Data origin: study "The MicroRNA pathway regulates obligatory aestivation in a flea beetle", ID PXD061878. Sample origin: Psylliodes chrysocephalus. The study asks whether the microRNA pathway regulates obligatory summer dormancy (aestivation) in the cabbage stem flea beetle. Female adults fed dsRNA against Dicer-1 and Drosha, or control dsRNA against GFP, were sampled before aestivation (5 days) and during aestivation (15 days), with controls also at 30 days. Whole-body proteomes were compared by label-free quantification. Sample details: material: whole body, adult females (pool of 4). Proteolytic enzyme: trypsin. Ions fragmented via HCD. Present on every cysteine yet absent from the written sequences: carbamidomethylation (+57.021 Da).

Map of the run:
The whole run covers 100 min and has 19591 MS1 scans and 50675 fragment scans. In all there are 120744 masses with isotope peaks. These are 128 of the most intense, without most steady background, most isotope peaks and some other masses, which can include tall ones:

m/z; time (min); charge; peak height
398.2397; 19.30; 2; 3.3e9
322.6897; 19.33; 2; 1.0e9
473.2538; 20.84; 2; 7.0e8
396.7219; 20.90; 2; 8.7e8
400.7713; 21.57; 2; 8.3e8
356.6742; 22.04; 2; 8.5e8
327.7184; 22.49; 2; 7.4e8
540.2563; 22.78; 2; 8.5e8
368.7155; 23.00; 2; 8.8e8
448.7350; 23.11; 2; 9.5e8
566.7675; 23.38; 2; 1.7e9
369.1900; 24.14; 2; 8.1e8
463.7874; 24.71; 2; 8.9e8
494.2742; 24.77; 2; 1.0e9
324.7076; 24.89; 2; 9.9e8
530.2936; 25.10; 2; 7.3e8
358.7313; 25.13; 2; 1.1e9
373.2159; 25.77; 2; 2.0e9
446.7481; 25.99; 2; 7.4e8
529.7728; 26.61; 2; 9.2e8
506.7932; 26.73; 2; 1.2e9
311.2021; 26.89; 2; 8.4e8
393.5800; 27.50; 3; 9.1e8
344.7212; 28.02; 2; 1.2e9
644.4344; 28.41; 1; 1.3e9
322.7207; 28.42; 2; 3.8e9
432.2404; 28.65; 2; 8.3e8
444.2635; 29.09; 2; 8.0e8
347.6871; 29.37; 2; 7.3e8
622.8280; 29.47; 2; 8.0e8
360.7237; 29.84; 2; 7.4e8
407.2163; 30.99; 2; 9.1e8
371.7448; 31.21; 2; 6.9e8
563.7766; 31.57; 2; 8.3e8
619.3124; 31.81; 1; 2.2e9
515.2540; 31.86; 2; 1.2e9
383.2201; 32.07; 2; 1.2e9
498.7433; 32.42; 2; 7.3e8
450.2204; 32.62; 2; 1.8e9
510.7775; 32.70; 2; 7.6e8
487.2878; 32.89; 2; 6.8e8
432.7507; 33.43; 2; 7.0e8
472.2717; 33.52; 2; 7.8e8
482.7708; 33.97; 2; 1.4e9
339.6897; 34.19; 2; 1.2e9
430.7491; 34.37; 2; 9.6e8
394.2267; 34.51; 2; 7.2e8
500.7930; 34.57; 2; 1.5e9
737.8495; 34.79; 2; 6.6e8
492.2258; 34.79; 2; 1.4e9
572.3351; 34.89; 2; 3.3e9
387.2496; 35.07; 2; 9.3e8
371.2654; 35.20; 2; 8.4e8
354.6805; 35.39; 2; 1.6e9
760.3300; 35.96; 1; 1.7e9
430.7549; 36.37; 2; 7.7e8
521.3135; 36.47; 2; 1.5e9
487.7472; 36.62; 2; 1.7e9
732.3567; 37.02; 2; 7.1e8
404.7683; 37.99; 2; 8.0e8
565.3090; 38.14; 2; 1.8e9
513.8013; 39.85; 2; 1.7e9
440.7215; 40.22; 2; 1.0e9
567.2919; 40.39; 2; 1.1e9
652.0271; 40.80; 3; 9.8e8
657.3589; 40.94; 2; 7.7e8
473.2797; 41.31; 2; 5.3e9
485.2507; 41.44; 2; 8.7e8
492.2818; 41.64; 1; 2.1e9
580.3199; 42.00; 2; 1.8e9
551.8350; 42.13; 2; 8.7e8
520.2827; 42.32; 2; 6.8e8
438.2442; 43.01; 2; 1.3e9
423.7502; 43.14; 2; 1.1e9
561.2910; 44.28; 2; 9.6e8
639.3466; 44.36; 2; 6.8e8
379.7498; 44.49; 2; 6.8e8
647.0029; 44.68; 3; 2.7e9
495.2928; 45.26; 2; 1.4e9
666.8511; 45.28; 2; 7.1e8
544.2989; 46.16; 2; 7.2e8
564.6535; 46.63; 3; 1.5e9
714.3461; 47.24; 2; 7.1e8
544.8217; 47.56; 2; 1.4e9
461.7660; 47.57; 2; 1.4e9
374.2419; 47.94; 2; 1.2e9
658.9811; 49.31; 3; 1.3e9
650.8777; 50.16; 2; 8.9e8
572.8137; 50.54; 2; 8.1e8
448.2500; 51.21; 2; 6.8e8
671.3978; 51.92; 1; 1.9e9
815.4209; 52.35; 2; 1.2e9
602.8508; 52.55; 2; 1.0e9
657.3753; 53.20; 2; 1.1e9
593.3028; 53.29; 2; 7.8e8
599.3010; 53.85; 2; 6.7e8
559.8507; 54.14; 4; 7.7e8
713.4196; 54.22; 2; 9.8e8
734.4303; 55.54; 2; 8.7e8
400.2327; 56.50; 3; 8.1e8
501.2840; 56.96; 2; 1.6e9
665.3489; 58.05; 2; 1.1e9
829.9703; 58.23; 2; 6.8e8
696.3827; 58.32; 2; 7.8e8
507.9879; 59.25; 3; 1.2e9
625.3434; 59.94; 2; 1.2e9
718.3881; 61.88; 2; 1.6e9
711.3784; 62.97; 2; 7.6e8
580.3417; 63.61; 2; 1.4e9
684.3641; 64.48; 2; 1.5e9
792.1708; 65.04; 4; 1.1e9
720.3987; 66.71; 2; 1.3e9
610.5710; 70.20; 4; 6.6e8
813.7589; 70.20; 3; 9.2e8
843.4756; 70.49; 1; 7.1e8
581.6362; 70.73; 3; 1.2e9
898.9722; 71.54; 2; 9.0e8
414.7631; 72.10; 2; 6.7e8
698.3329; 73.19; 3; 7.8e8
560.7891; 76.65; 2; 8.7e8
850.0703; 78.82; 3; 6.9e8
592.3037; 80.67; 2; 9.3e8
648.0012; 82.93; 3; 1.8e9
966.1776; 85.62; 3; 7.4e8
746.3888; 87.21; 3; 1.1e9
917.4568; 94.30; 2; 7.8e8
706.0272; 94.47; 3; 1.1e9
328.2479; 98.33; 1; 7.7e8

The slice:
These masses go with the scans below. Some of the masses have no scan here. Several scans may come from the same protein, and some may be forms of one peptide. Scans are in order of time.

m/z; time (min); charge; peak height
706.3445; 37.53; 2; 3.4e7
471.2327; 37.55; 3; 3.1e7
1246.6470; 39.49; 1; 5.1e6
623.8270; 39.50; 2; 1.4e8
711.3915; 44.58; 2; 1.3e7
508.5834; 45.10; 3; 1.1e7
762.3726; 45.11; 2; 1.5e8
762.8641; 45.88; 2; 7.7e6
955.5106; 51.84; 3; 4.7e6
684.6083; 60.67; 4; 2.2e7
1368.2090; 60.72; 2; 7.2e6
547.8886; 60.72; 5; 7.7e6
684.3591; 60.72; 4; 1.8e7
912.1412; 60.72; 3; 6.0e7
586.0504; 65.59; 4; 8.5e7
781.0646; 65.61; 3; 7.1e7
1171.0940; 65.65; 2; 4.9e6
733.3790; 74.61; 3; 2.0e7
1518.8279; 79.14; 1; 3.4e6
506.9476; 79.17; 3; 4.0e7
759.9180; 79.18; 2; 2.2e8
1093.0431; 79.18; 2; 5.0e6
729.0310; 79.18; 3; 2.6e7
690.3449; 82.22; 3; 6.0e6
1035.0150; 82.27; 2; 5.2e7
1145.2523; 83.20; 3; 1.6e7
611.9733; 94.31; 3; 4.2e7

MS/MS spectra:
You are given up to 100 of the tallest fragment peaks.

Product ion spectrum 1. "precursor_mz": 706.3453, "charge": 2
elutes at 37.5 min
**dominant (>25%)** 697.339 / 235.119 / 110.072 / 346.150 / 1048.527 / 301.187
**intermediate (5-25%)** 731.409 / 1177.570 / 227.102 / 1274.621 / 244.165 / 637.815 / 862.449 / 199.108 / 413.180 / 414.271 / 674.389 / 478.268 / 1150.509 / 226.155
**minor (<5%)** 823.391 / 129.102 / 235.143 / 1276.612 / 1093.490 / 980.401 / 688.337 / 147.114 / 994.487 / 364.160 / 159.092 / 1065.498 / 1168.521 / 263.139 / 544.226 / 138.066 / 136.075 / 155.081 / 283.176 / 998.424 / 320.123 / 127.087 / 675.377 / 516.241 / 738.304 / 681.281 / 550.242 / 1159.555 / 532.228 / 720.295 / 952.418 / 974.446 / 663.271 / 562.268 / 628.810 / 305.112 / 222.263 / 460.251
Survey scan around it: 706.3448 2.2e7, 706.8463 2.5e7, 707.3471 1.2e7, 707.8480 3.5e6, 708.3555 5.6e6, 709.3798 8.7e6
Peaks accounted for:
147.114: y1
244.165: y2
301.187: y3
414.271: y4
674.389: y6
731.409: y7
862.449: y8
1048.527: y9
1177.570: y10
1274.621: y11
637.815: y11^2
235.119: b2
364.160: b3
550.242: b4
681.281: b5
738.304: b6
998.424: b8
1168.521: b10
129.102: y1-H2O
226.155: y2-H2O
283.176: y3-H2O
1159.555: y10-H2O
628.810: y11-H2O^2
346.150: b3-H2O
532.228: b4-H2O
663.271: b5-H2O
720.295: b6-H2O
980.401: b8-H2O
1093.490: b9-H2O
1150.509: b10-H2O
697.339: p-H2O^2
127.087: int. GP-CO
155.081: int. GP
199.108: int. PE-CO
227.102: int. PE
413.180: int. PEW
544.226: int. PEWM
110.072: imm(H)
136.075: imm(Y)
159.092: imm(W)
Peptide: HPEWMGPYLGPK
Chance of being right: 99%
From: Calponin-homology (CH) domain-containing protein (PSYICH_LOCUS7591, A0A9P0CUG5)

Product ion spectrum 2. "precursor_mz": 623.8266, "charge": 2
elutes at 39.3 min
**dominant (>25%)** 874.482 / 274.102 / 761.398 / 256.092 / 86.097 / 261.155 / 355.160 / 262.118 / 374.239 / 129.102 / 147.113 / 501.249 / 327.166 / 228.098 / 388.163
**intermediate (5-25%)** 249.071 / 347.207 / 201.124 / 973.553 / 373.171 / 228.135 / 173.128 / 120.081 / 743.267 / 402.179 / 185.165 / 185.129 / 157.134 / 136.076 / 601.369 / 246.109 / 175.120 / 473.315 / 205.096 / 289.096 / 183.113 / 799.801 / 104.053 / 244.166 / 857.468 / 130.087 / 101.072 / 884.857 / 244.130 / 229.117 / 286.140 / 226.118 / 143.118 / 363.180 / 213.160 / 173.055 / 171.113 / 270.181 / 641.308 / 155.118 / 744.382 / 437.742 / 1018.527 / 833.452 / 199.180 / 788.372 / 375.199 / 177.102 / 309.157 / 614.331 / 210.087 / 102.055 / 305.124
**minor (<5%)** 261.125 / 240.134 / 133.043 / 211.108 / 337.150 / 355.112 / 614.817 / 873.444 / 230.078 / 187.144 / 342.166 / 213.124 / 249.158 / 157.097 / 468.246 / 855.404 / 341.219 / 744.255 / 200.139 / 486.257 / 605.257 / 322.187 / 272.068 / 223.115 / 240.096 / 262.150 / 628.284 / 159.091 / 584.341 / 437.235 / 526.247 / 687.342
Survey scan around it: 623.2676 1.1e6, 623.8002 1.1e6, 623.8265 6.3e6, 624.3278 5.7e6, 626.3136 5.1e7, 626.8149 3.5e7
Peaks accounted for:
147.113: y1
261.155: y2
374.239: y3
601.369: y5
761.398: y6
874.482: y7
437.742: y7^2
973.553: y8
173.055: b2
274.102: b3
373.171: b4
486.257: b5
129.102: y1-H2O
130.087: y1-NH3
244.130: y2-NH3
584.341: y5-NH3
256.092: b3-H2O
355.160: b4-H2O
468.246: b5-H2O
855.404: b8-H2O
246.109: a3
614.817: p-H2O^2
173.128: int. TV-CO
183.113: int. TV-H2O
185.165: int. VL-CO
200.139: int. QV-CO
201.124: int. TV
213.160: int. VL
228.135: int. QV
289.096: int. CQ
341.219: int. QVI
388.163: int. CQV
402.179: int. LCQ
501.249: int. VLCQ
86.097: imm(L/I)
101.072: imm(Q)
133.043: imm(C(cam))
Peptide: DGTVLCQVINK
Chance of being right: 99%
From: Calponin-homology (CH) domain-containing protein (PSYICH_LOCUS7591, A0A9P0CUG5)

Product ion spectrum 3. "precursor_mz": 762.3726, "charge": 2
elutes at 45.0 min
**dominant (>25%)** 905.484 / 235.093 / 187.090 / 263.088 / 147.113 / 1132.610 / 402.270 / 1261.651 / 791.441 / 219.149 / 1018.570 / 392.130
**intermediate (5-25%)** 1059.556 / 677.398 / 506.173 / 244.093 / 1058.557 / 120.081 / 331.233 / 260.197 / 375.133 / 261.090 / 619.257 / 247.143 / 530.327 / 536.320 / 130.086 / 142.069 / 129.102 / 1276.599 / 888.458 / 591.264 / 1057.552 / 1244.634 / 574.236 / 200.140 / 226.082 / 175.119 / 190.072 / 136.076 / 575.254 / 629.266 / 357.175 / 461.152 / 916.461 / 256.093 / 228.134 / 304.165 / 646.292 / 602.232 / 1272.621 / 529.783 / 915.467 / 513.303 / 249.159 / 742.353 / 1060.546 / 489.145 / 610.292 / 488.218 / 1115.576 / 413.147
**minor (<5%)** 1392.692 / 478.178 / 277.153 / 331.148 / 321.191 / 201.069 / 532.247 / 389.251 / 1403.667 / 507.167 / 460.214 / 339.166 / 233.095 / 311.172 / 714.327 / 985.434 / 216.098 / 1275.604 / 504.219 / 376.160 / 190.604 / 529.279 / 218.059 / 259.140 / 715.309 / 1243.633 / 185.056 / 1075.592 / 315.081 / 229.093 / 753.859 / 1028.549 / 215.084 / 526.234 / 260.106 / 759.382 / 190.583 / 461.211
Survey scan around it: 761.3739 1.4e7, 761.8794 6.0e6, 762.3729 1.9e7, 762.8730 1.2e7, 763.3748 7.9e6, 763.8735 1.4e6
Peaks accounted for:
147.113: y1
260.197: y2
331.233: y3
402.270: y4
530.327: y5
677.398: y6
791.441: y7
905.484: y8
1018.570: y9
1132.610: y10
1261.651: y11
1392.692: y12
263.088: b2
392.130: b3
506.173: b4
619.257: b5
129.102: y1-H2O
130.086: y1-NH3
513.303: y5-NH3
888.458: y8-NH3
1115.576: y10-NH3
1243.633: y11-H2O
1244.634: y11-NH3
489.145: b4-NH3
602.232: b5-NH3
235.093: a2
478.178: a4
591.264: a5
753.859: p-NH3^2
200.140: int. NI-CO
216.098: int. EN-CO
226.082: int. EN-H2O
228.134: int. NI
229.093: int. NN
233.095: int. ME-CO
244.093: int. EN
261.090: int. ME
339.166: int. ENI-H2O
357.175: int. ENI
375.133: int. MEN
376.160: int. NNF
461.211: int. NFQA
488.218: int. MENI
504.219: int. NNFQ
120.081: imm(F)
Peptide: MMENINNFQAAIK
Chance of being right: 99%
From: Calponin-homology (CH) domain-containing protein (PSYICH_LOCUS7591, A0A9P0CUG5)

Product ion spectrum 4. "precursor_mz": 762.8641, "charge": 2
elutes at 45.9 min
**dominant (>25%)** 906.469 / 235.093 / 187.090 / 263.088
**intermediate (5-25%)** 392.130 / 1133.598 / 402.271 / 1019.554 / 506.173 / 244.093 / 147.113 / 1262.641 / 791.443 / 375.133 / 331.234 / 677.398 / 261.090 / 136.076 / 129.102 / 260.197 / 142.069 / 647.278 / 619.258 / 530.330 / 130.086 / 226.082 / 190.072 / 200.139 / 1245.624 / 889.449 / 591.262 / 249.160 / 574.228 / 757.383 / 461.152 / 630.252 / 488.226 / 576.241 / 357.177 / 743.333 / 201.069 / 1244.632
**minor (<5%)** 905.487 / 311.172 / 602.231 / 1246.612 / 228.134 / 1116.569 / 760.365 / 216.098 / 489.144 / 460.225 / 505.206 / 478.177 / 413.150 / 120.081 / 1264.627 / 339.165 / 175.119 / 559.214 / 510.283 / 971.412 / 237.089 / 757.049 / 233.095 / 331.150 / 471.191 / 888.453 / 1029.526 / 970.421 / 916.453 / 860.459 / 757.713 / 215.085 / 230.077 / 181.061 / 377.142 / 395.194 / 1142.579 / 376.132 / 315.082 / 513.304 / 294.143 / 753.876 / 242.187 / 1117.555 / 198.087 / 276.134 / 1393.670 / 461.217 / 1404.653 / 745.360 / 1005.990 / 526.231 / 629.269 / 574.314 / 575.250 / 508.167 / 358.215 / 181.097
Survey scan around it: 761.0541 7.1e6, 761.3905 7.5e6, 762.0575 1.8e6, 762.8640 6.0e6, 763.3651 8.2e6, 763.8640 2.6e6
Relative to scan 3, the neutral mass is about 0.98 Da heavier. The peaks in common include that scan's b5, y1, y2, y3, y4, y5, y6 and y7. Shifted by that mass: scan 3's y8 to 906.469, y9 to 1019.554, y10 to 1133.598, y11 to 1262.641, y12 to 1393.670.
Peaks accounted for:
147.113: y1
260.197: y2
331.234: y3
402.271: y4
530.330: y5
677.398: y6
791.443: y7
906.469: y8
1019.554: y9
510.283: y9^2
1133.598: y10
1262.641: y11
1393.670: y12
263.088: b2
392.130: b3
506.173: b4
619.258: b5
129.102: y1-H2O
130.086: y1-NH3
242.187: y2-H2O
513.304: y5-NH3
889.449: y8-NH3
1116.569: y10-NH3
1244.632: y11-H2O
489.144: b4-NH3
602.231: b5-NH3
235.093: a2
478.177: a4
591.262: a5
200.139: int. NI-CO
216.098: int. EN-CO
226.082: int. EN-H2O
228.134: int. NI
230.077: int. N[+0.9840]N
233.095: int. ME-CO
244.093: int. EN
261.090: int. ME
276.134: int. FQ
339.165: int. ENI-H2O
357.177: int. ENI
375.133: int. MEN
461.217: int. NFQA
505.206: int. N[+0.9840]NFQ
120.081: imm(F)
Peptide: MMENIN[+0.9840]NFQAAIK
Chance of being right: 95%
From: Calponin-homology (CH) domain-containing protein (PSYICH_LOCUS7591, A0A9P0CUG5)

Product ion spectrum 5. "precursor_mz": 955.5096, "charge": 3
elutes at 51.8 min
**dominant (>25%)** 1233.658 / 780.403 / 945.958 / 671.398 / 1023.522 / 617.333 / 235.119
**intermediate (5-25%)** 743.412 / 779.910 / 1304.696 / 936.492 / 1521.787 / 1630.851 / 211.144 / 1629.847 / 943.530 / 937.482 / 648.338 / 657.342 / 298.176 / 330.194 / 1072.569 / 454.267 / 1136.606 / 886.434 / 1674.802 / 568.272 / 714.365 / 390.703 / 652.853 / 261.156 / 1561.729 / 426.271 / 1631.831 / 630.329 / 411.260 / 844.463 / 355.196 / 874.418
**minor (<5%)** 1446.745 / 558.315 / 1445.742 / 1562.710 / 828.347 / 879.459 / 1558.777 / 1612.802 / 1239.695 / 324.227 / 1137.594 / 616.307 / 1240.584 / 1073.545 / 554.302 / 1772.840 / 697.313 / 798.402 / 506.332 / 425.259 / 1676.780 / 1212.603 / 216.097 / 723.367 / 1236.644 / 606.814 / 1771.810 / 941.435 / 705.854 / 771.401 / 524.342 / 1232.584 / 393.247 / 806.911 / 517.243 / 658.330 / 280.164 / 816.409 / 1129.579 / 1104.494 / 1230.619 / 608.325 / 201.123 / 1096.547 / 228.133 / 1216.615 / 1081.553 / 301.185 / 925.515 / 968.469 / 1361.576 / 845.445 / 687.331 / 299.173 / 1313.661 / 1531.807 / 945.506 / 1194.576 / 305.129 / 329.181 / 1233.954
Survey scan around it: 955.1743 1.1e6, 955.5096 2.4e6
Peaks accounted for:
425.259: y3
554.302: y4
780.403: y6
390.703: y6^2
879.459: y7
936.492: y8
1023.522: y9
1136.606: y10
1233.658: y11
617.333: y11^2
1304.696: y12
652.853: y12^2
1531.807: y14
517.243: b4
630.329: b5
743.412: b6
844.463: b7
943.530: b8
1072.569: b9
1129.579: b10
1445.742: b13
723.367: b13^2
779.910: b14^2
1629.847: b15
1216.615: y11-NH3
608.325: y11-H2O^2
925.515: b8-H2O
606.814: b11-H2O^2
1313.661: b12-H2O
657.342: b12-H2O^2
714.365: b13-H2O^2
771.401: b14-NH3^2
1612.802: b15-NH3
806.911: b15-NH3^2
201.123: int. TV
211.144: int. PI
216.097: int. TN
228.133: int. NL
280.164: int. PIS-H2O
298.176: int. PIS
299.173: int. NLA
329.181: int. TNL
355.196: int. PISG
454.267: int. PISGV
1446.745: b13 iso1
1630.851: b15 iso1
Peptide: KMQELITVEGTTNLAPISGVPEEHIR as its M+2 isotope
Chance of being right: 99%
From: NADH dehydrogenase [ubiquinone] iron-sulfur protein 4, mitochondrial (PSYICH_LOCUS11124, A0A9P0D3W8)

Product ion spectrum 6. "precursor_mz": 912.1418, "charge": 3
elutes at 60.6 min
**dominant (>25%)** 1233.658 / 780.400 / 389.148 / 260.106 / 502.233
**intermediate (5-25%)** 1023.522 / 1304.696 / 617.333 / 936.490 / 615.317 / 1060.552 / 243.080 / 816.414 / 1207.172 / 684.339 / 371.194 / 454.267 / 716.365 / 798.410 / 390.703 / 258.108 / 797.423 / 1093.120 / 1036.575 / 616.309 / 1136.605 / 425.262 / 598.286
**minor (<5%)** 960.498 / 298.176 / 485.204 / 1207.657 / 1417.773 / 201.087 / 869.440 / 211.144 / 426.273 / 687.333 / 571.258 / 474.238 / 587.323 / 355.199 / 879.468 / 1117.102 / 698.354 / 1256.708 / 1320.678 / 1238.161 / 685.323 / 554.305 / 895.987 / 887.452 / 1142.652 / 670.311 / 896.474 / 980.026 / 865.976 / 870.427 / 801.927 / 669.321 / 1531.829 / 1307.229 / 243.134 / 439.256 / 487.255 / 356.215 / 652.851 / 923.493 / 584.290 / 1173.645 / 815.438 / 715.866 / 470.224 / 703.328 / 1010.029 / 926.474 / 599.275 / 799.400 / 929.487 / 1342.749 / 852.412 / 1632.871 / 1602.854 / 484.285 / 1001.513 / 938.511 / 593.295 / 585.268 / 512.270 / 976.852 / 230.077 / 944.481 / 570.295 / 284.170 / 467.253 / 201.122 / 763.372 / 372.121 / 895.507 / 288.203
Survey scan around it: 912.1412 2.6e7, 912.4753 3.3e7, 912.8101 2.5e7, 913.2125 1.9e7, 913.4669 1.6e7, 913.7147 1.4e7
Peaks accounted for:
288.203: y2
425.262: y3
554.305: y4
780.400: y6
390.703: y6^2
879.468: y7
936.490: y8
1023.522: y9
512.270: y9^2
1136.605: y10
1233.658: y11
617.333: y11^2
1304.696: y12
652.851: y12^2
1417.773: y13
1531.829: y14
1632.871: y15
960.498: y18^2
1010.029: y19^2
1060.552: y20^2
1117.102: y21^2
1173.645: y22^2
1238.161: y23^2
260.106: b2
389.148: b3
502.233: b4
615.317: b5
716.365: b6
815.438: b7
944.481: b8
763.372: y6-NH3
243.080: b2-NH3
372.121: b3-NH3
485.204: b4-NH3
598.286: b5-NH3
698.354: b6-H2O
797.423: b7-H2O
798.410: b7-NH3
926.474: b8-H2O
474.238: a4
587.323: a5
201.122: int. TV
211.144: int. PI
243.134: int. EL
258.108: int. QE
298.176: int. PIS
355.199: int. PISG
356.215: int. ELI
371.194: int. QEL
454.267: int. PISGV
Peptide: MQELITVEGTTNLAPISGVPEEHIR
Chance of being right: 99%
From: NADH dehydrogenase [ubiquinone] iron-sulfur protein 4, mitochondrial (PSYICH_LOCUS11124, A0A9P0D3W8)

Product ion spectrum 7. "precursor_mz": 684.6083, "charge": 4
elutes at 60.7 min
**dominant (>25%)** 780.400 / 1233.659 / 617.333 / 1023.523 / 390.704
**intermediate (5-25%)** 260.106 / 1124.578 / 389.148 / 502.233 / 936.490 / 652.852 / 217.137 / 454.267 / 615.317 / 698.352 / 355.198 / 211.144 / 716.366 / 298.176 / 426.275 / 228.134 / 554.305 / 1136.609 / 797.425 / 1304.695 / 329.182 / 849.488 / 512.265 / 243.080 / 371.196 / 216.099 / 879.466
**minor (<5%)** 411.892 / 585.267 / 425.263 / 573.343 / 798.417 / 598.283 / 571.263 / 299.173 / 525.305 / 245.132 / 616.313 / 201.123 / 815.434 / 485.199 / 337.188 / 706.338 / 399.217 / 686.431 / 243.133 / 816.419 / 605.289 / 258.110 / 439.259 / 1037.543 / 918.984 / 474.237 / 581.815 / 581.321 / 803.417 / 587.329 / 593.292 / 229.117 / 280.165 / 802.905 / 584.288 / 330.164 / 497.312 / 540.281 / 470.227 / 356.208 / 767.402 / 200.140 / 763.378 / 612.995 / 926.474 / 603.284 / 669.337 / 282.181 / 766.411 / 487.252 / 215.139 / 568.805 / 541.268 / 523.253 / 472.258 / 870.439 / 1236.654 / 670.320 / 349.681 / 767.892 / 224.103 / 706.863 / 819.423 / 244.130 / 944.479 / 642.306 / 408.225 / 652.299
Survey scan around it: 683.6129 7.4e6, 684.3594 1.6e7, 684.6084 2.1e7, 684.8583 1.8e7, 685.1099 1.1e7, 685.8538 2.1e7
Peaks accounted for:
425.263: y3
554.305: y4
780.400: y6
390.704: y6^2
879.466: y7
936.490: y8
1023.523: y9
512.265: y9^2
1136.609: y10
568.805: y10^2
1233.659: y11
617.333: y11^2
411.892: y11^3
1304.695: y12
652.852: y12^2
766.411: y14^2
260.106: b2
389.148: b3
502.233: b4
615.317: b5
716.366: b6
815.434: b7
944.479: b8
763.378: y6-NH3
243.080: b2-NH3
698.352: b6-H2O
797.425: b7-H2O
926.474: b8-H2O
474.237: a4
200.140: int. NL-CO
201.123: int. TV
211.144: int. PI
215.139: int. IT
216.099: int. TN
228.134: int. NL
229.117: int. VE
243.133: int. EL
244.130: int. SGV
258.110: int. QE
280.165: int. PIS-H2O
282.181: int. LAP
298.176: int. PIS
299.173: int. NLA
329.182: int. TNL
330.164: int. TVE
355.198: int. PISG
454.267: int. PISGV
Peptide: MQELITVEGTTNLAPISGVPEEHIR as its M+1 isotope
Chance of being right: 99%
From: NADH dehydrogenase [ubiquinone] iron-sulfur protein 4, mitochondrial (PSYICH_LOCUS11124, A0A9P0D3W8)

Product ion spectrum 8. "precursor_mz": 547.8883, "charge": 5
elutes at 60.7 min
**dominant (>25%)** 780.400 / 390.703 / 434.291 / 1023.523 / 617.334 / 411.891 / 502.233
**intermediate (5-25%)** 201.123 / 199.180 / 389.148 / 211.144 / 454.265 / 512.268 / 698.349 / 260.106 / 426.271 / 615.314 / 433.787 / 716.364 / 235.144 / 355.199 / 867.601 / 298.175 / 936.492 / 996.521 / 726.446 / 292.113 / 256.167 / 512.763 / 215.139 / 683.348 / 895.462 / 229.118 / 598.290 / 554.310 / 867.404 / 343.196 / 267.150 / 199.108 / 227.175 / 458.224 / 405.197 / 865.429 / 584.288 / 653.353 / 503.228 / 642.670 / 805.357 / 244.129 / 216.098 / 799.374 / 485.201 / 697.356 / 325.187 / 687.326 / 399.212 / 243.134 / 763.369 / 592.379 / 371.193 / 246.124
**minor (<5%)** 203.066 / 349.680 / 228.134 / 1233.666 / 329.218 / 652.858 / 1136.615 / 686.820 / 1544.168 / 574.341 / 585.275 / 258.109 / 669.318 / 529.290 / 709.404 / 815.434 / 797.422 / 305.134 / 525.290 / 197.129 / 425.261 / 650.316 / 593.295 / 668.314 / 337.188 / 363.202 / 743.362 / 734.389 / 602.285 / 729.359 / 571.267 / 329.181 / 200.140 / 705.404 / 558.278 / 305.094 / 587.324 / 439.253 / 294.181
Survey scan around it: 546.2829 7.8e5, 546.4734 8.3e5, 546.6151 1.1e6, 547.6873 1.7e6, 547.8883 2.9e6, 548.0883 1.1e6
Peaks accounted for:
425.261: y3
554.310: y4
683.348: y5
780.400: y6
390.703: y6^2
936.492: y8
1023.523: y9
512.268: y9^2
1136.615: y10
1233.666: y11
617.334: y11^2
411.891: y11^3
652.858: y12^2
260.106: b2
389.148: b3
502.233: b4
615.314: b5
716.364: b6
815.434: b7
763.369: y6-NH3
485.201: b4-NH3
598.290: b5-NH3
698.349: b6-H2O
797.422: b7-H2O
587.324: a5
197.129: int. VP
199.180: int. LI-CO
200.140: int. NL-CO
201.123: int. TV
211.144: int. PI
215.139: int. IT
216.098: int. TN
227.175: int. LI
228.134: int. NL
229.118: int. VE
243.134: int. EL
244.129: int. SGV
258.109: int. QE
298.175: int. PIS
329.181: int. TNL
355.199: int. PISG
371.193: int. QEL
454.265: int. PISGV
Peptide: MQELITVEGTTNLAPISGVPEEHIR as its M+1 isotope
Chance of being right: 98%
From: NADH dehydrogenase [ubiquinone] iron-sulfur protein 4, mitochondrial (PSYICH_LOCUS11124, A0A9P0D3W8)

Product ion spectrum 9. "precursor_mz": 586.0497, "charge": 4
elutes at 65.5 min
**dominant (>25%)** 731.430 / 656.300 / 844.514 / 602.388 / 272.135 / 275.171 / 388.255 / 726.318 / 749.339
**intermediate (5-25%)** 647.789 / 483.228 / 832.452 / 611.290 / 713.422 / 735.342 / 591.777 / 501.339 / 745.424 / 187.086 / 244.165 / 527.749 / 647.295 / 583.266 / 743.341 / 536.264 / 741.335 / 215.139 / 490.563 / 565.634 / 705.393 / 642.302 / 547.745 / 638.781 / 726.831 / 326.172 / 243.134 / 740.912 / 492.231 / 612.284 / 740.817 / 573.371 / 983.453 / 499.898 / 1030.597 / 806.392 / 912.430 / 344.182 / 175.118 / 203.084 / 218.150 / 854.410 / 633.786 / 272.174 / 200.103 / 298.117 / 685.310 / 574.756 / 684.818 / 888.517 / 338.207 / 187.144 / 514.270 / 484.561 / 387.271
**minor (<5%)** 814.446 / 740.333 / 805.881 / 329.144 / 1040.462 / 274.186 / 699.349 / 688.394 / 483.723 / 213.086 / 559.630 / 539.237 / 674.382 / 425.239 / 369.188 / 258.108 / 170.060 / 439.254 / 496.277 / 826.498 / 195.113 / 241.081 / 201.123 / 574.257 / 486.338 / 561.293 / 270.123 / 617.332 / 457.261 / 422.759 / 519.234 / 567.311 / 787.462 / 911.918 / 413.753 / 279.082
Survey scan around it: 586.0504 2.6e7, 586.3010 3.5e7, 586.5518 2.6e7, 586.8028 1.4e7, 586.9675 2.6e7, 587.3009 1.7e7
Peaks accounted for:
218.150: y2
275.171: y3
388.255: y4
501.339: y5
602.388: y6
731.430: y7
844.514: y8
422.759: y8^2
1030.597: y9
272.135: b2
369.188: b3
483.228: b4
611.290: b5
726.318: b6
854.410: b7
983.453: b8
492.231: b8^2
527.749: b9^2
591.777: b10^2
656.300: b11^2
749.339: b12^2
499.898: b12^3
805.881: b13^2
201.123: y2-NH3
713.422: y7-H2O
826.498: y8-H2O
413.753: y8-H2O^2
519.234: b9-NH3^2
583.266: b10-NH3^2
647.295: b11-H2O^2
647.789: b11-NH3^2
740.333: b12-H2O^2
911.918: b15-H2O^2
187.144: int. TI-CO
200.103: int. AQ
213.086: int. DP
215.139: int. TI
243.134: int. IE
258.108: int. QE
326.172: int. IET-H2O
329.144: int. EAQ
344.182: int. IET
Peptide: RDPNQDKEAQEWIETILGAK
Chance of being right: 99%
From: Calponin-homology (CH) domain-containing protein (PSYICH_LOCUS7591, A0A9P0CUG5)

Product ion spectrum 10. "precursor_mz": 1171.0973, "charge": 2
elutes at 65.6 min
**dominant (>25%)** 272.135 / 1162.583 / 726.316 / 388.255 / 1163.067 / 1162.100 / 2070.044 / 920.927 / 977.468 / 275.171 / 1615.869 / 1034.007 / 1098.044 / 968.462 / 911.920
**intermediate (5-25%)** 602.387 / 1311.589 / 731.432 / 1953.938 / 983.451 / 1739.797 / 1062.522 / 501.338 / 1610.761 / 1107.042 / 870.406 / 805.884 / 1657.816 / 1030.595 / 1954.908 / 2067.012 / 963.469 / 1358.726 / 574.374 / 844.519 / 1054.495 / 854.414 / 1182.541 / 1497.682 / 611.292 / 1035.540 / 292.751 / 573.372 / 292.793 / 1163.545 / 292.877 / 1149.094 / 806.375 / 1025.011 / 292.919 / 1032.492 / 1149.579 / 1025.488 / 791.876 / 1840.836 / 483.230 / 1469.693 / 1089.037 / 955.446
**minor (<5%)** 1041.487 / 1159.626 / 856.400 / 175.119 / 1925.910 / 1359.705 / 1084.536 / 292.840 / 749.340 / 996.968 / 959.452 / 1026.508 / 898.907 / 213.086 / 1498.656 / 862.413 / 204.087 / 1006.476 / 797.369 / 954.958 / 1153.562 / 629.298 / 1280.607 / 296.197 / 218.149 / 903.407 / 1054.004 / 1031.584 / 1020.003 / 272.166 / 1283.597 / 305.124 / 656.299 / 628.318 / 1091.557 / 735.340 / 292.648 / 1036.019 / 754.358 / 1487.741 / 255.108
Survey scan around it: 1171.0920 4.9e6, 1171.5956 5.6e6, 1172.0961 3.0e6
Same neutral mass as scan 9, at another charge and at about the same time. Recurring here: scan 9's y2, y3, y4, y5, y6, y7, y8 and y9.
Peaks accounted for:
218.149: y2
275.171: y3
388.255: y4
501.338: y5
602.387: y6
731.432: y7
844.519: y8
1030.595: y9
1159.626: y10
1358.726: y12
1615.869: y14
2070.044: y18
1035.540: y18^2
272.135: b2
483.230: b4
611.292: b5
726.316: b6
854.414: b7
983.451: b8
1054.495: b9
1182.541: b10
1311.589: b11
656.299: b11^2
1497.682: b12
749.340: b12^2
1610.761: b13
805.884: b13^2
1739.797: b14
870.406: b14^2
1840.836: b15
920.927: b15^2
1953.938: b16
977.468: b16^2
2067.012: b17
1034.007: b17^2
1062.522: b18^2
1098.044: b19^2
1026.508: y18-H2O^2
1084.536: y19-NH3^2
255.108: b2-NH3
797.369: b13-NH3^2
911.920: b15-H2O^2
968.462: b16-H2O^2
1025.011: b17-H2O^2
1025.488: b17-NH3^2
1054.004: b18-NH3^2
1089.037: b19-H2O^2
1283.597: a11
1162.100: p-H2O^2
1162.583: p-NH3^2
213.086: int. DP
Peptide: RDPNQDKEAQEWIETILGAK
Chance of being right: 99%
From: Calponin-homology (CH) domain-containing protein (PSYICH_LOCUS7591, A0A9P0CUG5)

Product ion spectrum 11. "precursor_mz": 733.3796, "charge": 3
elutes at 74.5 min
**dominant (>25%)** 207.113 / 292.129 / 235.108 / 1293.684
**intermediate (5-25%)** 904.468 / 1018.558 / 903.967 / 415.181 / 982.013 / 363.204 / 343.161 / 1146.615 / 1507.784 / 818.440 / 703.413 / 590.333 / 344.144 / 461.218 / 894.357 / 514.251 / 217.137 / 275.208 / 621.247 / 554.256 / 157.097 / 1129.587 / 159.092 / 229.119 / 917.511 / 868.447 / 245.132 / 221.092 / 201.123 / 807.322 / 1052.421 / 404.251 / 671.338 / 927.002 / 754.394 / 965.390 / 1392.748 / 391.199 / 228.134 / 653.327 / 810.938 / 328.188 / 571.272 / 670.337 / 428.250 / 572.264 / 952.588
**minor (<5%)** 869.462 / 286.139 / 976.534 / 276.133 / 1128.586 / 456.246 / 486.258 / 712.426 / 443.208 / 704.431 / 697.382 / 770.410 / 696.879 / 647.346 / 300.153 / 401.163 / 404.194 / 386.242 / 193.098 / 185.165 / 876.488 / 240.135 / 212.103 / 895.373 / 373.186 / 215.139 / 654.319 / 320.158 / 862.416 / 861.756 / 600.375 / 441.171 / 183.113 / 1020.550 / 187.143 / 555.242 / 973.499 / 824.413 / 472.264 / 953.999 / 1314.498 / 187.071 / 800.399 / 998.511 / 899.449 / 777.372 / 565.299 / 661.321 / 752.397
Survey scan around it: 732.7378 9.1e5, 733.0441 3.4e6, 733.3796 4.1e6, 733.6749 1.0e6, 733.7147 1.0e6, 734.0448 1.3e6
Peaks accounted for:
275.208: y2
404.251: y3
590.333: y4
703.413: y5
818.440: y6
917.511: y7
1018.558: y8
1146.615: y9
1293.684: y10
647.346: y10^2
1392.748: y11
696.879: y11^2
1507.784: y12
754.394: y12^2
810.938: y13^2
868.447: y14^2
903.967: y15^2
982.013: y17^2
235.108: b2
292.129: b3
391.199: b4
386.242: y3-H2O
1129.587: y9-NH3
565.299: y9-NH3^2
973.499: y17-NH3^2
373.186: b4-H2O
207.113: a2
363.204: a4
157.097: int. GV
183.113: int. TV-H2O
187.071: int. AD
193.098: int. YG-CO
201.123: int. TV
221.092: int. YG
228.134: int. GVA
229.119: int. DI
276.133: int. FQ
286.139: int. VAD
300.153: int. ADI
320.158: int. YGV
328.188: int. IDV
343.161: int. GVAD
344.144: int. DID
415.181: int. ADID
159.092: imm(W)
697.382: y11^2 iso1
904.468: y15^2 iso1
Peptide: AYGVADIDVFQTVDLWEKK as its M+1 isotope
Chance of being right: 99%
From: Calponin-homology (CH) domain-containing protein (PSYICH_LOCUS7591, A0A9P0CUG5)

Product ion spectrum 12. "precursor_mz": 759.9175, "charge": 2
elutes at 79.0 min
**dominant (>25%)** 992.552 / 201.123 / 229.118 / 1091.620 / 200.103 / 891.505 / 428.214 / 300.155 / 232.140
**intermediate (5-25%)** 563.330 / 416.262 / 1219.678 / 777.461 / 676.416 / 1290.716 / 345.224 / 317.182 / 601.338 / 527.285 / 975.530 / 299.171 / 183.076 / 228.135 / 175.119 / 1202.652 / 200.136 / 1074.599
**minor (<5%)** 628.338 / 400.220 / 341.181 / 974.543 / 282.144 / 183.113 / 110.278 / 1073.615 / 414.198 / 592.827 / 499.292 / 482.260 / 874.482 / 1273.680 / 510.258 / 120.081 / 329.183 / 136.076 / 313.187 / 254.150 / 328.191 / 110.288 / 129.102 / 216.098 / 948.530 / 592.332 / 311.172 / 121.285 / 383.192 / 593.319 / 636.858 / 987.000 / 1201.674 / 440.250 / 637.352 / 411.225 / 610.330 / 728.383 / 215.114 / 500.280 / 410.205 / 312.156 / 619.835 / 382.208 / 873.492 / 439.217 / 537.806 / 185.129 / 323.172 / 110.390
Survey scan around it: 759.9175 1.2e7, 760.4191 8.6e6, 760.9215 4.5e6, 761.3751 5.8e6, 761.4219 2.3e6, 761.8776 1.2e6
Peaks accounted for:
175.119: y1
232.140: y2
345.224: y3
416.262: y4
563.330: y5
676.416: y6
777.461: y7
891.505: y8
992.552: y9
1091.620: y10
1219.678: y11
1290.716: y12
229.118: b2
300.155: b3
428.214: b4
527.285: b5
215.114: y2-NH3
873.492: y8-H2O
874.482: y8-NH3
974.543: y9-H2O
975.530: y9-NH3
1073.615: y10-H2O
1074.599: y10-NH3
1201.674: y11-H2O
1202.652: y11-NH3
601.338: y11-H2O^2
1273.680: y12-NH3
636.858: y12-H2O^2
637.352: y12-NH3^2
282.144: b3-H2O
410.205: b4-H2O
510.258: b5-NH3
201.123: a2
400.220: a4
185.129: int. IA
200.103: int. AQ
216.098: int. TN
228.135: int. QV
299.171: int. AQV
311.172: int. QVT-H2O
313.187: int. IAQ
329.183: int. QVT
120.081: imm(F)
Peptide: DIAQVTNTLFALGR
Chance of being right: 99%
From: Calponin-homology (CH) domain-containing protein (PSYICH_LOCUS7591, A0A9P0CUG5)

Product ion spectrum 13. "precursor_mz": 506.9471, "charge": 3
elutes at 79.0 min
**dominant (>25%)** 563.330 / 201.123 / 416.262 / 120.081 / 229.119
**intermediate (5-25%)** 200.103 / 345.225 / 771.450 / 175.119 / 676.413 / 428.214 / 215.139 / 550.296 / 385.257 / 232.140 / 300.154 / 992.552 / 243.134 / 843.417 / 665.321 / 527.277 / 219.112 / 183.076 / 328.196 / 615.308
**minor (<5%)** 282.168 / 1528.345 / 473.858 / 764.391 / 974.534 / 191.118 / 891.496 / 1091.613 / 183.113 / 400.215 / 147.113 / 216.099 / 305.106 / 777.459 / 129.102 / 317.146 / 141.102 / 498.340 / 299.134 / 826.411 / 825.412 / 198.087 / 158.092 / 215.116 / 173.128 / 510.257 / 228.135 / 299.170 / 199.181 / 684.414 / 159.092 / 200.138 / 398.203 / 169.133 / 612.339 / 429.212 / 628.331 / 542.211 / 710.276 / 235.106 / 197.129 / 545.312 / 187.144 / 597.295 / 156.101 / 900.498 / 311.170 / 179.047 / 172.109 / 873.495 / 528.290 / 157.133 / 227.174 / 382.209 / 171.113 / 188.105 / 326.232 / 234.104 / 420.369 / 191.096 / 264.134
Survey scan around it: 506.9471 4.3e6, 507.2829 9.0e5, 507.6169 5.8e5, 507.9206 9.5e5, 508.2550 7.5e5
The same neutral mass as scan 12, at another charge and at about the same time. Recurring here: that scan's y3, y4, y5, y6, y7, y8, y9 and y10.
Peaks accounted for:
175.119: y1
232.140: y2
345.225: y3
416.262: y4
563.330: y5
282.168: y5^2
676.413: y6
777.459: y7
891.496: y8
992.552: y9
1091.613: y10
229.119: b2
300.154: b3
428.214: b4
527.277: b5
628.331: b6
843.417: b8
158.092: y1-NH3
215.116: y2-NH3
328.196: y3-NH3
873.495: y8-H2O
974.534: y9-H2O
510.257: b5-NH3
825.412: b8-H2O
201.123: a2
171.113: int. LG
172.109: int. AQ-CO
187.144: int. TL-CO
188.105: int. TN-CO
191.118: int. FA-CO
197.129: int. TL-H2O
198.087: int. TN-H2O
200.103: int. AQ
200.138: int. QV-CO
215.139: int. TL
216.099: int. TN
219.112: int. FA
228.135: int. QV
299.134: int. TNT-H2O
299.170: int. AQV
317.146: int. TNT
120.081: imm(F)
826.411: b8-H2O iso1
Peptide: DIAQVTNTLFALGR
Chance of being right: 99%
From: Calponin-homology (CH) domain-containing protein (PSYICH_LOCUS7591, A0A9P0CUG5)

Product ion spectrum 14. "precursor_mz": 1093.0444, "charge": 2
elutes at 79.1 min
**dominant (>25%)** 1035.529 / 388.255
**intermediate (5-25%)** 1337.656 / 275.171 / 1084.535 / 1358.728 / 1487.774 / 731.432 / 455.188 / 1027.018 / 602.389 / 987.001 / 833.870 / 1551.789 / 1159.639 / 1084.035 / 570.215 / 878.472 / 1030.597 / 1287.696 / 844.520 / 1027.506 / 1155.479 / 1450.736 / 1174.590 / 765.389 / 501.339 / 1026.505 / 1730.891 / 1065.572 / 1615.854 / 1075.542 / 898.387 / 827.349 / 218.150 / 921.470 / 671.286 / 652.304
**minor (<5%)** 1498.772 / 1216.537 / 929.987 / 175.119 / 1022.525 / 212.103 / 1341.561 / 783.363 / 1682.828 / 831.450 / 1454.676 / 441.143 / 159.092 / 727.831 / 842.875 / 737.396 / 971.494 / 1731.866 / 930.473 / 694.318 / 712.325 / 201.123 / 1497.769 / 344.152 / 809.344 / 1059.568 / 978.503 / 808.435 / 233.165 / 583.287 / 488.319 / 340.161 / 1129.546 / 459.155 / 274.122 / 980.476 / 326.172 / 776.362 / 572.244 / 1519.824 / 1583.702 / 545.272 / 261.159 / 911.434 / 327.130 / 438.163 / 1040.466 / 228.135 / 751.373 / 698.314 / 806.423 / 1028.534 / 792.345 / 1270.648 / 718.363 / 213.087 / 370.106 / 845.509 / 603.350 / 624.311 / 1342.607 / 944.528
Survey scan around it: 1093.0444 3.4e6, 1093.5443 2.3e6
Relative to scan 9, this peptide measures about 156.10 Da lighter. Shared peaks include that scan's y2, y3, y4, y5, y6, y7, y8 and y9. Moved by the same mass: that scan's b3 to 213.087 (b2 here), b4 to 327.130 (b3 here), b5 to 455.188 (b4 here), b6 to 570.215 (b5 here), b7 to 698.314 (b6 here).
Peaks accounted for:
218.150: y2
275.171: y3
388.255: y4
501.339: y5
602.389: y6
731.432: y7
844.520: y8
1030.597: y9
1159.639: y10
1287.696: y11
1358.728: y12
1487.774: y13
1615.854: y14
808.435: y14^2
1730.891: y15
929.987: y16^2
987.001: y17^2
1035.529: y18^2
213.087: b2
327.130: b3
455.188: b4
570.215: b5
698.314: b6
827.349: b7
898.387: b8
1155.479: b10
1341.561: b11
671.286: b11^2
1454.676: b12
727.831: b12^2
1583.702: b13
792.345: b13^2
842.875: b14^2
201.123: y2-NH3
1270.648: y11-NH3
921.470: y16-NH3^2
978.503: y17-NH3^2
1027.018: y18-NH3^2
438.163: b4-NH3
809.344: b7-H2O
833.870: b14-H2O^2
1084.035: p-H2O^2
1084.535: p-NH3^2
212.103: int. PN
340.161: int. PNQ
583.287: int. PNQDK
712.325: int. PNQDKE
159.092: imm(W)
Peptide: DPNQDKEAQEWIETILGAK
Chance of being right: 99%
From: Calponin-homology (CH) domain-containing protein (PSYICH_LOCUS7591, A0A9P0CUG5)

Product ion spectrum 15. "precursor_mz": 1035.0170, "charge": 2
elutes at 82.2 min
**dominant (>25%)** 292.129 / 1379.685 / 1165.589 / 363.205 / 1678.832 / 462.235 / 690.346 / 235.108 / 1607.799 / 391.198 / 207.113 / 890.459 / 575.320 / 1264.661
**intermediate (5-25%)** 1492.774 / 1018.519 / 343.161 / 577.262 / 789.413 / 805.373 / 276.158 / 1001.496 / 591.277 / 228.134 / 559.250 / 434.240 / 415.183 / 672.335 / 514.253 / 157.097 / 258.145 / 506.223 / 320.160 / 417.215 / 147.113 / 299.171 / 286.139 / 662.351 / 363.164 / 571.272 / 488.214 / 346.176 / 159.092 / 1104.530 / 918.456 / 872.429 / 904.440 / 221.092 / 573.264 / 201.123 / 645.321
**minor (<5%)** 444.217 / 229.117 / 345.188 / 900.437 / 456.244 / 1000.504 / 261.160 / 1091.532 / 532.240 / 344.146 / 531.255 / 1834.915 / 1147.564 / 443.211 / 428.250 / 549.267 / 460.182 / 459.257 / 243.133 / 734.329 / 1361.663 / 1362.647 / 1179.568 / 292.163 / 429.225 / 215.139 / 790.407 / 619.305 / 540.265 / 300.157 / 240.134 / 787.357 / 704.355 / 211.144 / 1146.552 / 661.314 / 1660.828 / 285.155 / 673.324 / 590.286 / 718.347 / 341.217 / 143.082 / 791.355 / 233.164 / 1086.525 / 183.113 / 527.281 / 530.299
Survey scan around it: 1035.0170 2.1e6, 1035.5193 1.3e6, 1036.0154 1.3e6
Peaks accounted for:
147.113: y1
276.158: y2
575.320: y4
789.413: y6
890.459: y7
1018.519: y8
1165.589: y9
1264.661: y10
1492.774: y12
1678.832: y14
1834.915: y16
235.108: b2
292.129: b3
391.198: b4
462.235: b5
577.262: b6
690.346: b7
805.373: b8
904.440: b9
1179.568: b11
1379.685: b13
1607.799: b15
258.145: y2-H2O
673.324: y5-NH3
1000.504: y8-H2O
1001.496: y8-NH3
1660.828: y14-H2O
559.250: b6-H2O
672.335: b7-H2O
787.357: b8-H2O
1361.663: b13-H2O
1362.647: b13-NH3
207.113: a2
363.205: a4
434.240: a5
549.267: a6
662.351: a7
157.097: int. GV
183.113: int. TV-H2O
201.123: int. TV
221.092: int. YG
228.134: int. GVA
229.117: int. DI
286.139: int. VAD
300.157: int. ADI
320.160: int. YGV
343.161: int. GVAD
344.146: int. DID
415.183: int. ADID
443.211: int. DIDV
159.092: imm(W)
Peptide: AYGVADIDVFQTVDLWEK
Chance of being right: 99%
From: Calponin-homology (CH) domain-containing protein (PSYICH_LOCUS7591, A0A9P0CUG5)

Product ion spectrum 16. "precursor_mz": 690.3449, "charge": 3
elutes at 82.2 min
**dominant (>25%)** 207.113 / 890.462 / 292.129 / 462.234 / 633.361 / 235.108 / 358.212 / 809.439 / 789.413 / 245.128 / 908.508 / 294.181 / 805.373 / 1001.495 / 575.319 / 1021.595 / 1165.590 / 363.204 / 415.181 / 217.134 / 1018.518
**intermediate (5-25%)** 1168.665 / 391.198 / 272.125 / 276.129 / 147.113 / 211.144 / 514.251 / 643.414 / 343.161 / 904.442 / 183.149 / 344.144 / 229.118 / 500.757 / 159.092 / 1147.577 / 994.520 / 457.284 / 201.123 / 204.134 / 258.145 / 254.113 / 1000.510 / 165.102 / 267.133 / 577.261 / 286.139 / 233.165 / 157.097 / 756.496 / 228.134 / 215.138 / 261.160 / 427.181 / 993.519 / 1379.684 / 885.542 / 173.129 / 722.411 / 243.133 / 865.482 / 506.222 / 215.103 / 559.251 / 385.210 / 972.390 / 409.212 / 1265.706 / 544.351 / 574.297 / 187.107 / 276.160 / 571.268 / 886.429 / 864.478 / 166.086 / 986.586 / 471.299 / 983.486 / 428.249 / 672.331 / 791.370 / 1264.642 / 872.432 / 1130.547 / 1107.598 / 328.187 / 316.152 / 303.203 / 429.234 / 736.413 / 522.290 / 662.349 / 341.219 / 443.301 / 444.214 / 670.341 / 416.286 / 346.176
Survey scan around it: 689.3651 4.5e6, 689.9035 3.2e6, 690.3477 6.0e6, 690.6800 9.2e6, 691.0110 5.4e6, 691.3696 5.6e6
Same neutral mass as scan 15, at another charge and at about the same time. Recurring here: that scan's b9, b13, y1, y4, y6, y7, y8 and y9.
Peaks accounted for:
147.113: y1
575.319: y4
789.413: y6
890.462: y7
1018.518: y8
1165.590: y9
235.108: b2
292.129: b3
391.198: b4
462.234: b5
577.261: b6
805.373: b8
904.442: b9
1379.684: b13
258.145: y2-H2O
1000.510: y8-H2O
1001.495: y8-NH3
500.757: y8-H2O^2
1147.577: y9-H2O
574.297: y9-H2O^2
559.251: b6-H2O
672.331: b7-H2O
886.429: b9-H2O
207.113: a2
363.204: a4
157.097: int. GV
173.129: int. TV-CO
187.107: int. DV-CO
201.123: int. TV
215.103: int. DV
228.134: int. GVA
229.118: int. DI
286.139: int. VAD
316.152: int. TVD
328.187: int. IDV
343.161: int. GVAD
344.144: int. DID
415.181: int. ADID
429.234: int. TVDL
159.092: imm(W)
Peptide: AYGVADIDVFQTVDLWEK
Chance of being right: 99%
From: Calponin-homology (CH) domain-containing protein (PSYICH_LOCUS7591, A0A9P0CUG5)
Apparently also in the isolation window: IPFLVSSILDFK [z=2] - b2 211.144, y2 294.181, b3 358.212, b4 471.299, y4 522.290, y6 722.411, y7 809.439, y8 908.508, y9 1021.595, y10 1168.665, y11 1265.706

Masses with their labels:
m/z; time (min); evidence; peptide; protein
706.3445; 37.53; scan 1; HPEWMGPYLGPK; Calponin-homology (CH) domain-containing protein (A0A9P0CUG5)
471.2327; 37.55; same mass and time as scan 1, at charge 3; HPEWMGPYLGPK; Calponin-homology (CH) domain-containing protein (A0A9P0CUG5)
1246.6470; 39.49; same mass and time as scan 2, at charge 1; DGTVLCQVINK; Calponin-homology (CH) domain-containing protein (A0A9P0CUG5)
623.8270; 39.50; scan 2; DGTVLCQVINK; Calponin-homology (CH) domain-containing protein (A0A9P0CUG5)
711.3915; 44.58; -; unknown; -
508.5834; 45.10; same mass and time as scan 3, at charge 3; MMENINNFQAAIK; Calponin-homology (CH) domain-containing protein (A0A9P0CUG5)
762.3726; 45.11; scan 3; MMENINNFQAAIK; Calponin-homology (CH) domain-containing protein (A0A9P0CUG5)
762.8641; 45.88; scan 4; MMENIN[+0.9840]NFQAAIK; Calponin-homology (CH) domain-containing protein (A0A9P0CUG5)
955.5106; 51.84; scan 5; KMQELITVEGTTNLAPISGVPEEHIR as its M+2 isotope; NADH dehydrogenase [ubiquinone] iron-sulfur protein 4, mitochondrial (A0A9P0D3W8)
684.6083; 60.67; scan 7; MQELITVEGTTNLAPISGVPEEHIR as its M+1 isotope; NADH dehydrogenase [ubiquinone] iron-sulfur protein 4, mitochondrial (A0A9P0D3W8)
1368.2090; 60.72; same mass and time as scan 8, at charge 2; MQELITVEGTTNLAPISGVPEEHIR as its M+1 isotope; NADH dehydrogenase [ubiquinone] iron-sulfur protein 4, mitochondrial (A0A9P0D3W8)
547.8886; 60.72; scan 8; MQELITVEGTTNLAPISGVPEEHIR as its M+1 isotope; NADH dehydrogenase [ubiquinone] iron-sulfur protein 4, mitochondrial (A0A9P0D3W8)
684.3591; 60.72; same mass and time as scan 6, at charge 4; MQELITVEGTTNLAPISGVPEEHIR; NADH dehydrogenase [ubiquinone] iron-sulfur protein 4, mitochondrial (A0A9P0D3W8)
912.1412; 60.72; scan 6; MQELITVEGTTNLAPISGVPEEHIR; NADH dehydrogenase [ubiquinone] iron-sulfur protein 4, mitochondrial (A0A9P0D3W8)
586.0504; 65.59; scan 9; RDPNQDKEAQEWIETILGAK; Calponin-homology (CH) domain-containing protein (A0A9P0CUG5)
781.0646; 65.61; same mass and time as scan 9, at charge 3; RDPNQDKEAQEWIETILGAK; Calponin-homology (CH) domain-containing protein (A0A9P0CUG5)
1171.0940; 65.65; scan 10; RDPNQDKEAQEWIETILGAK; Calponin-homology (CH) domain-containing protein (A0A9P0CUG5)
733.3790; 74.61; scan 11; AYGVADIDVFQTVDLWEKK as its M+1 isotope; Calponin-homology (CH) domain-containing protein (A0A9P0CUG5)
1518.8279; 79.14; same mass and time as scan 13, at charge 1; DIAQVTNTLFALGR; Calponin-homology (CH) domain-containing protein (A0A9P0CUG5)
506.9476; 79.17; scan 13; DIAQVTNTLFALGR; Calponin-homology (CH) domain-containing protein (A0A9P0CUG5)
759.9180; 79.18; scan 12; DIAQVTNTLFALGR; Calponin-homology (CH) domain-containing protein (A0A9P0CUG5)
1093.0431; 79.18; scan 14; DPNQDKEAQEWIETILGAK; Calponin-homology (CH) domain-containing protein (A0A9P0CUG5)
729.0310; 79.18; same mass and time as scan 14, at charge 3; DPNQDKEAQEWIETILGAK; Calponin-homology (CH) domain-containing protein (A0A9P0CUG5)
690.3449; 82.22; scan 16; AYGVADIDVFQTVDLWEK; Calponin-homology (CH) domain-containing protein (A0A9P0CUG5)
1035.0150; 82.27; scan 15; AYGVADIDVFQTVDLWEK; Calponin-homology (CH) domain-containing protein (A0A9P0CUG5)
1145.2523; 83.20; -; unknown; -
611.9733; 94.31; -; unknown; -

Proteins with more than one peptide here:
- Scans 1, 2, 3, 4, 9, 10, 11, 12, 13, 14, 15 and 16: 8 peptides of Calponin-homology (CH) domain-containing protein (PSYICH_LOCUS7591, A0A9P0CUG5). These scans cover residues 15-34, 47-57, 75-120 and 125-136 of its 184 residues.
- Scans 5, 6, 7 and 8: 2 peptides of NADH dehydrogenase [ubiquinone] iron-sulfur protein 4, mitochondrial (PSYICH_LOCUS11124, A0A9P0D3W8). These scans cover residues 54-79 of its 182 residues.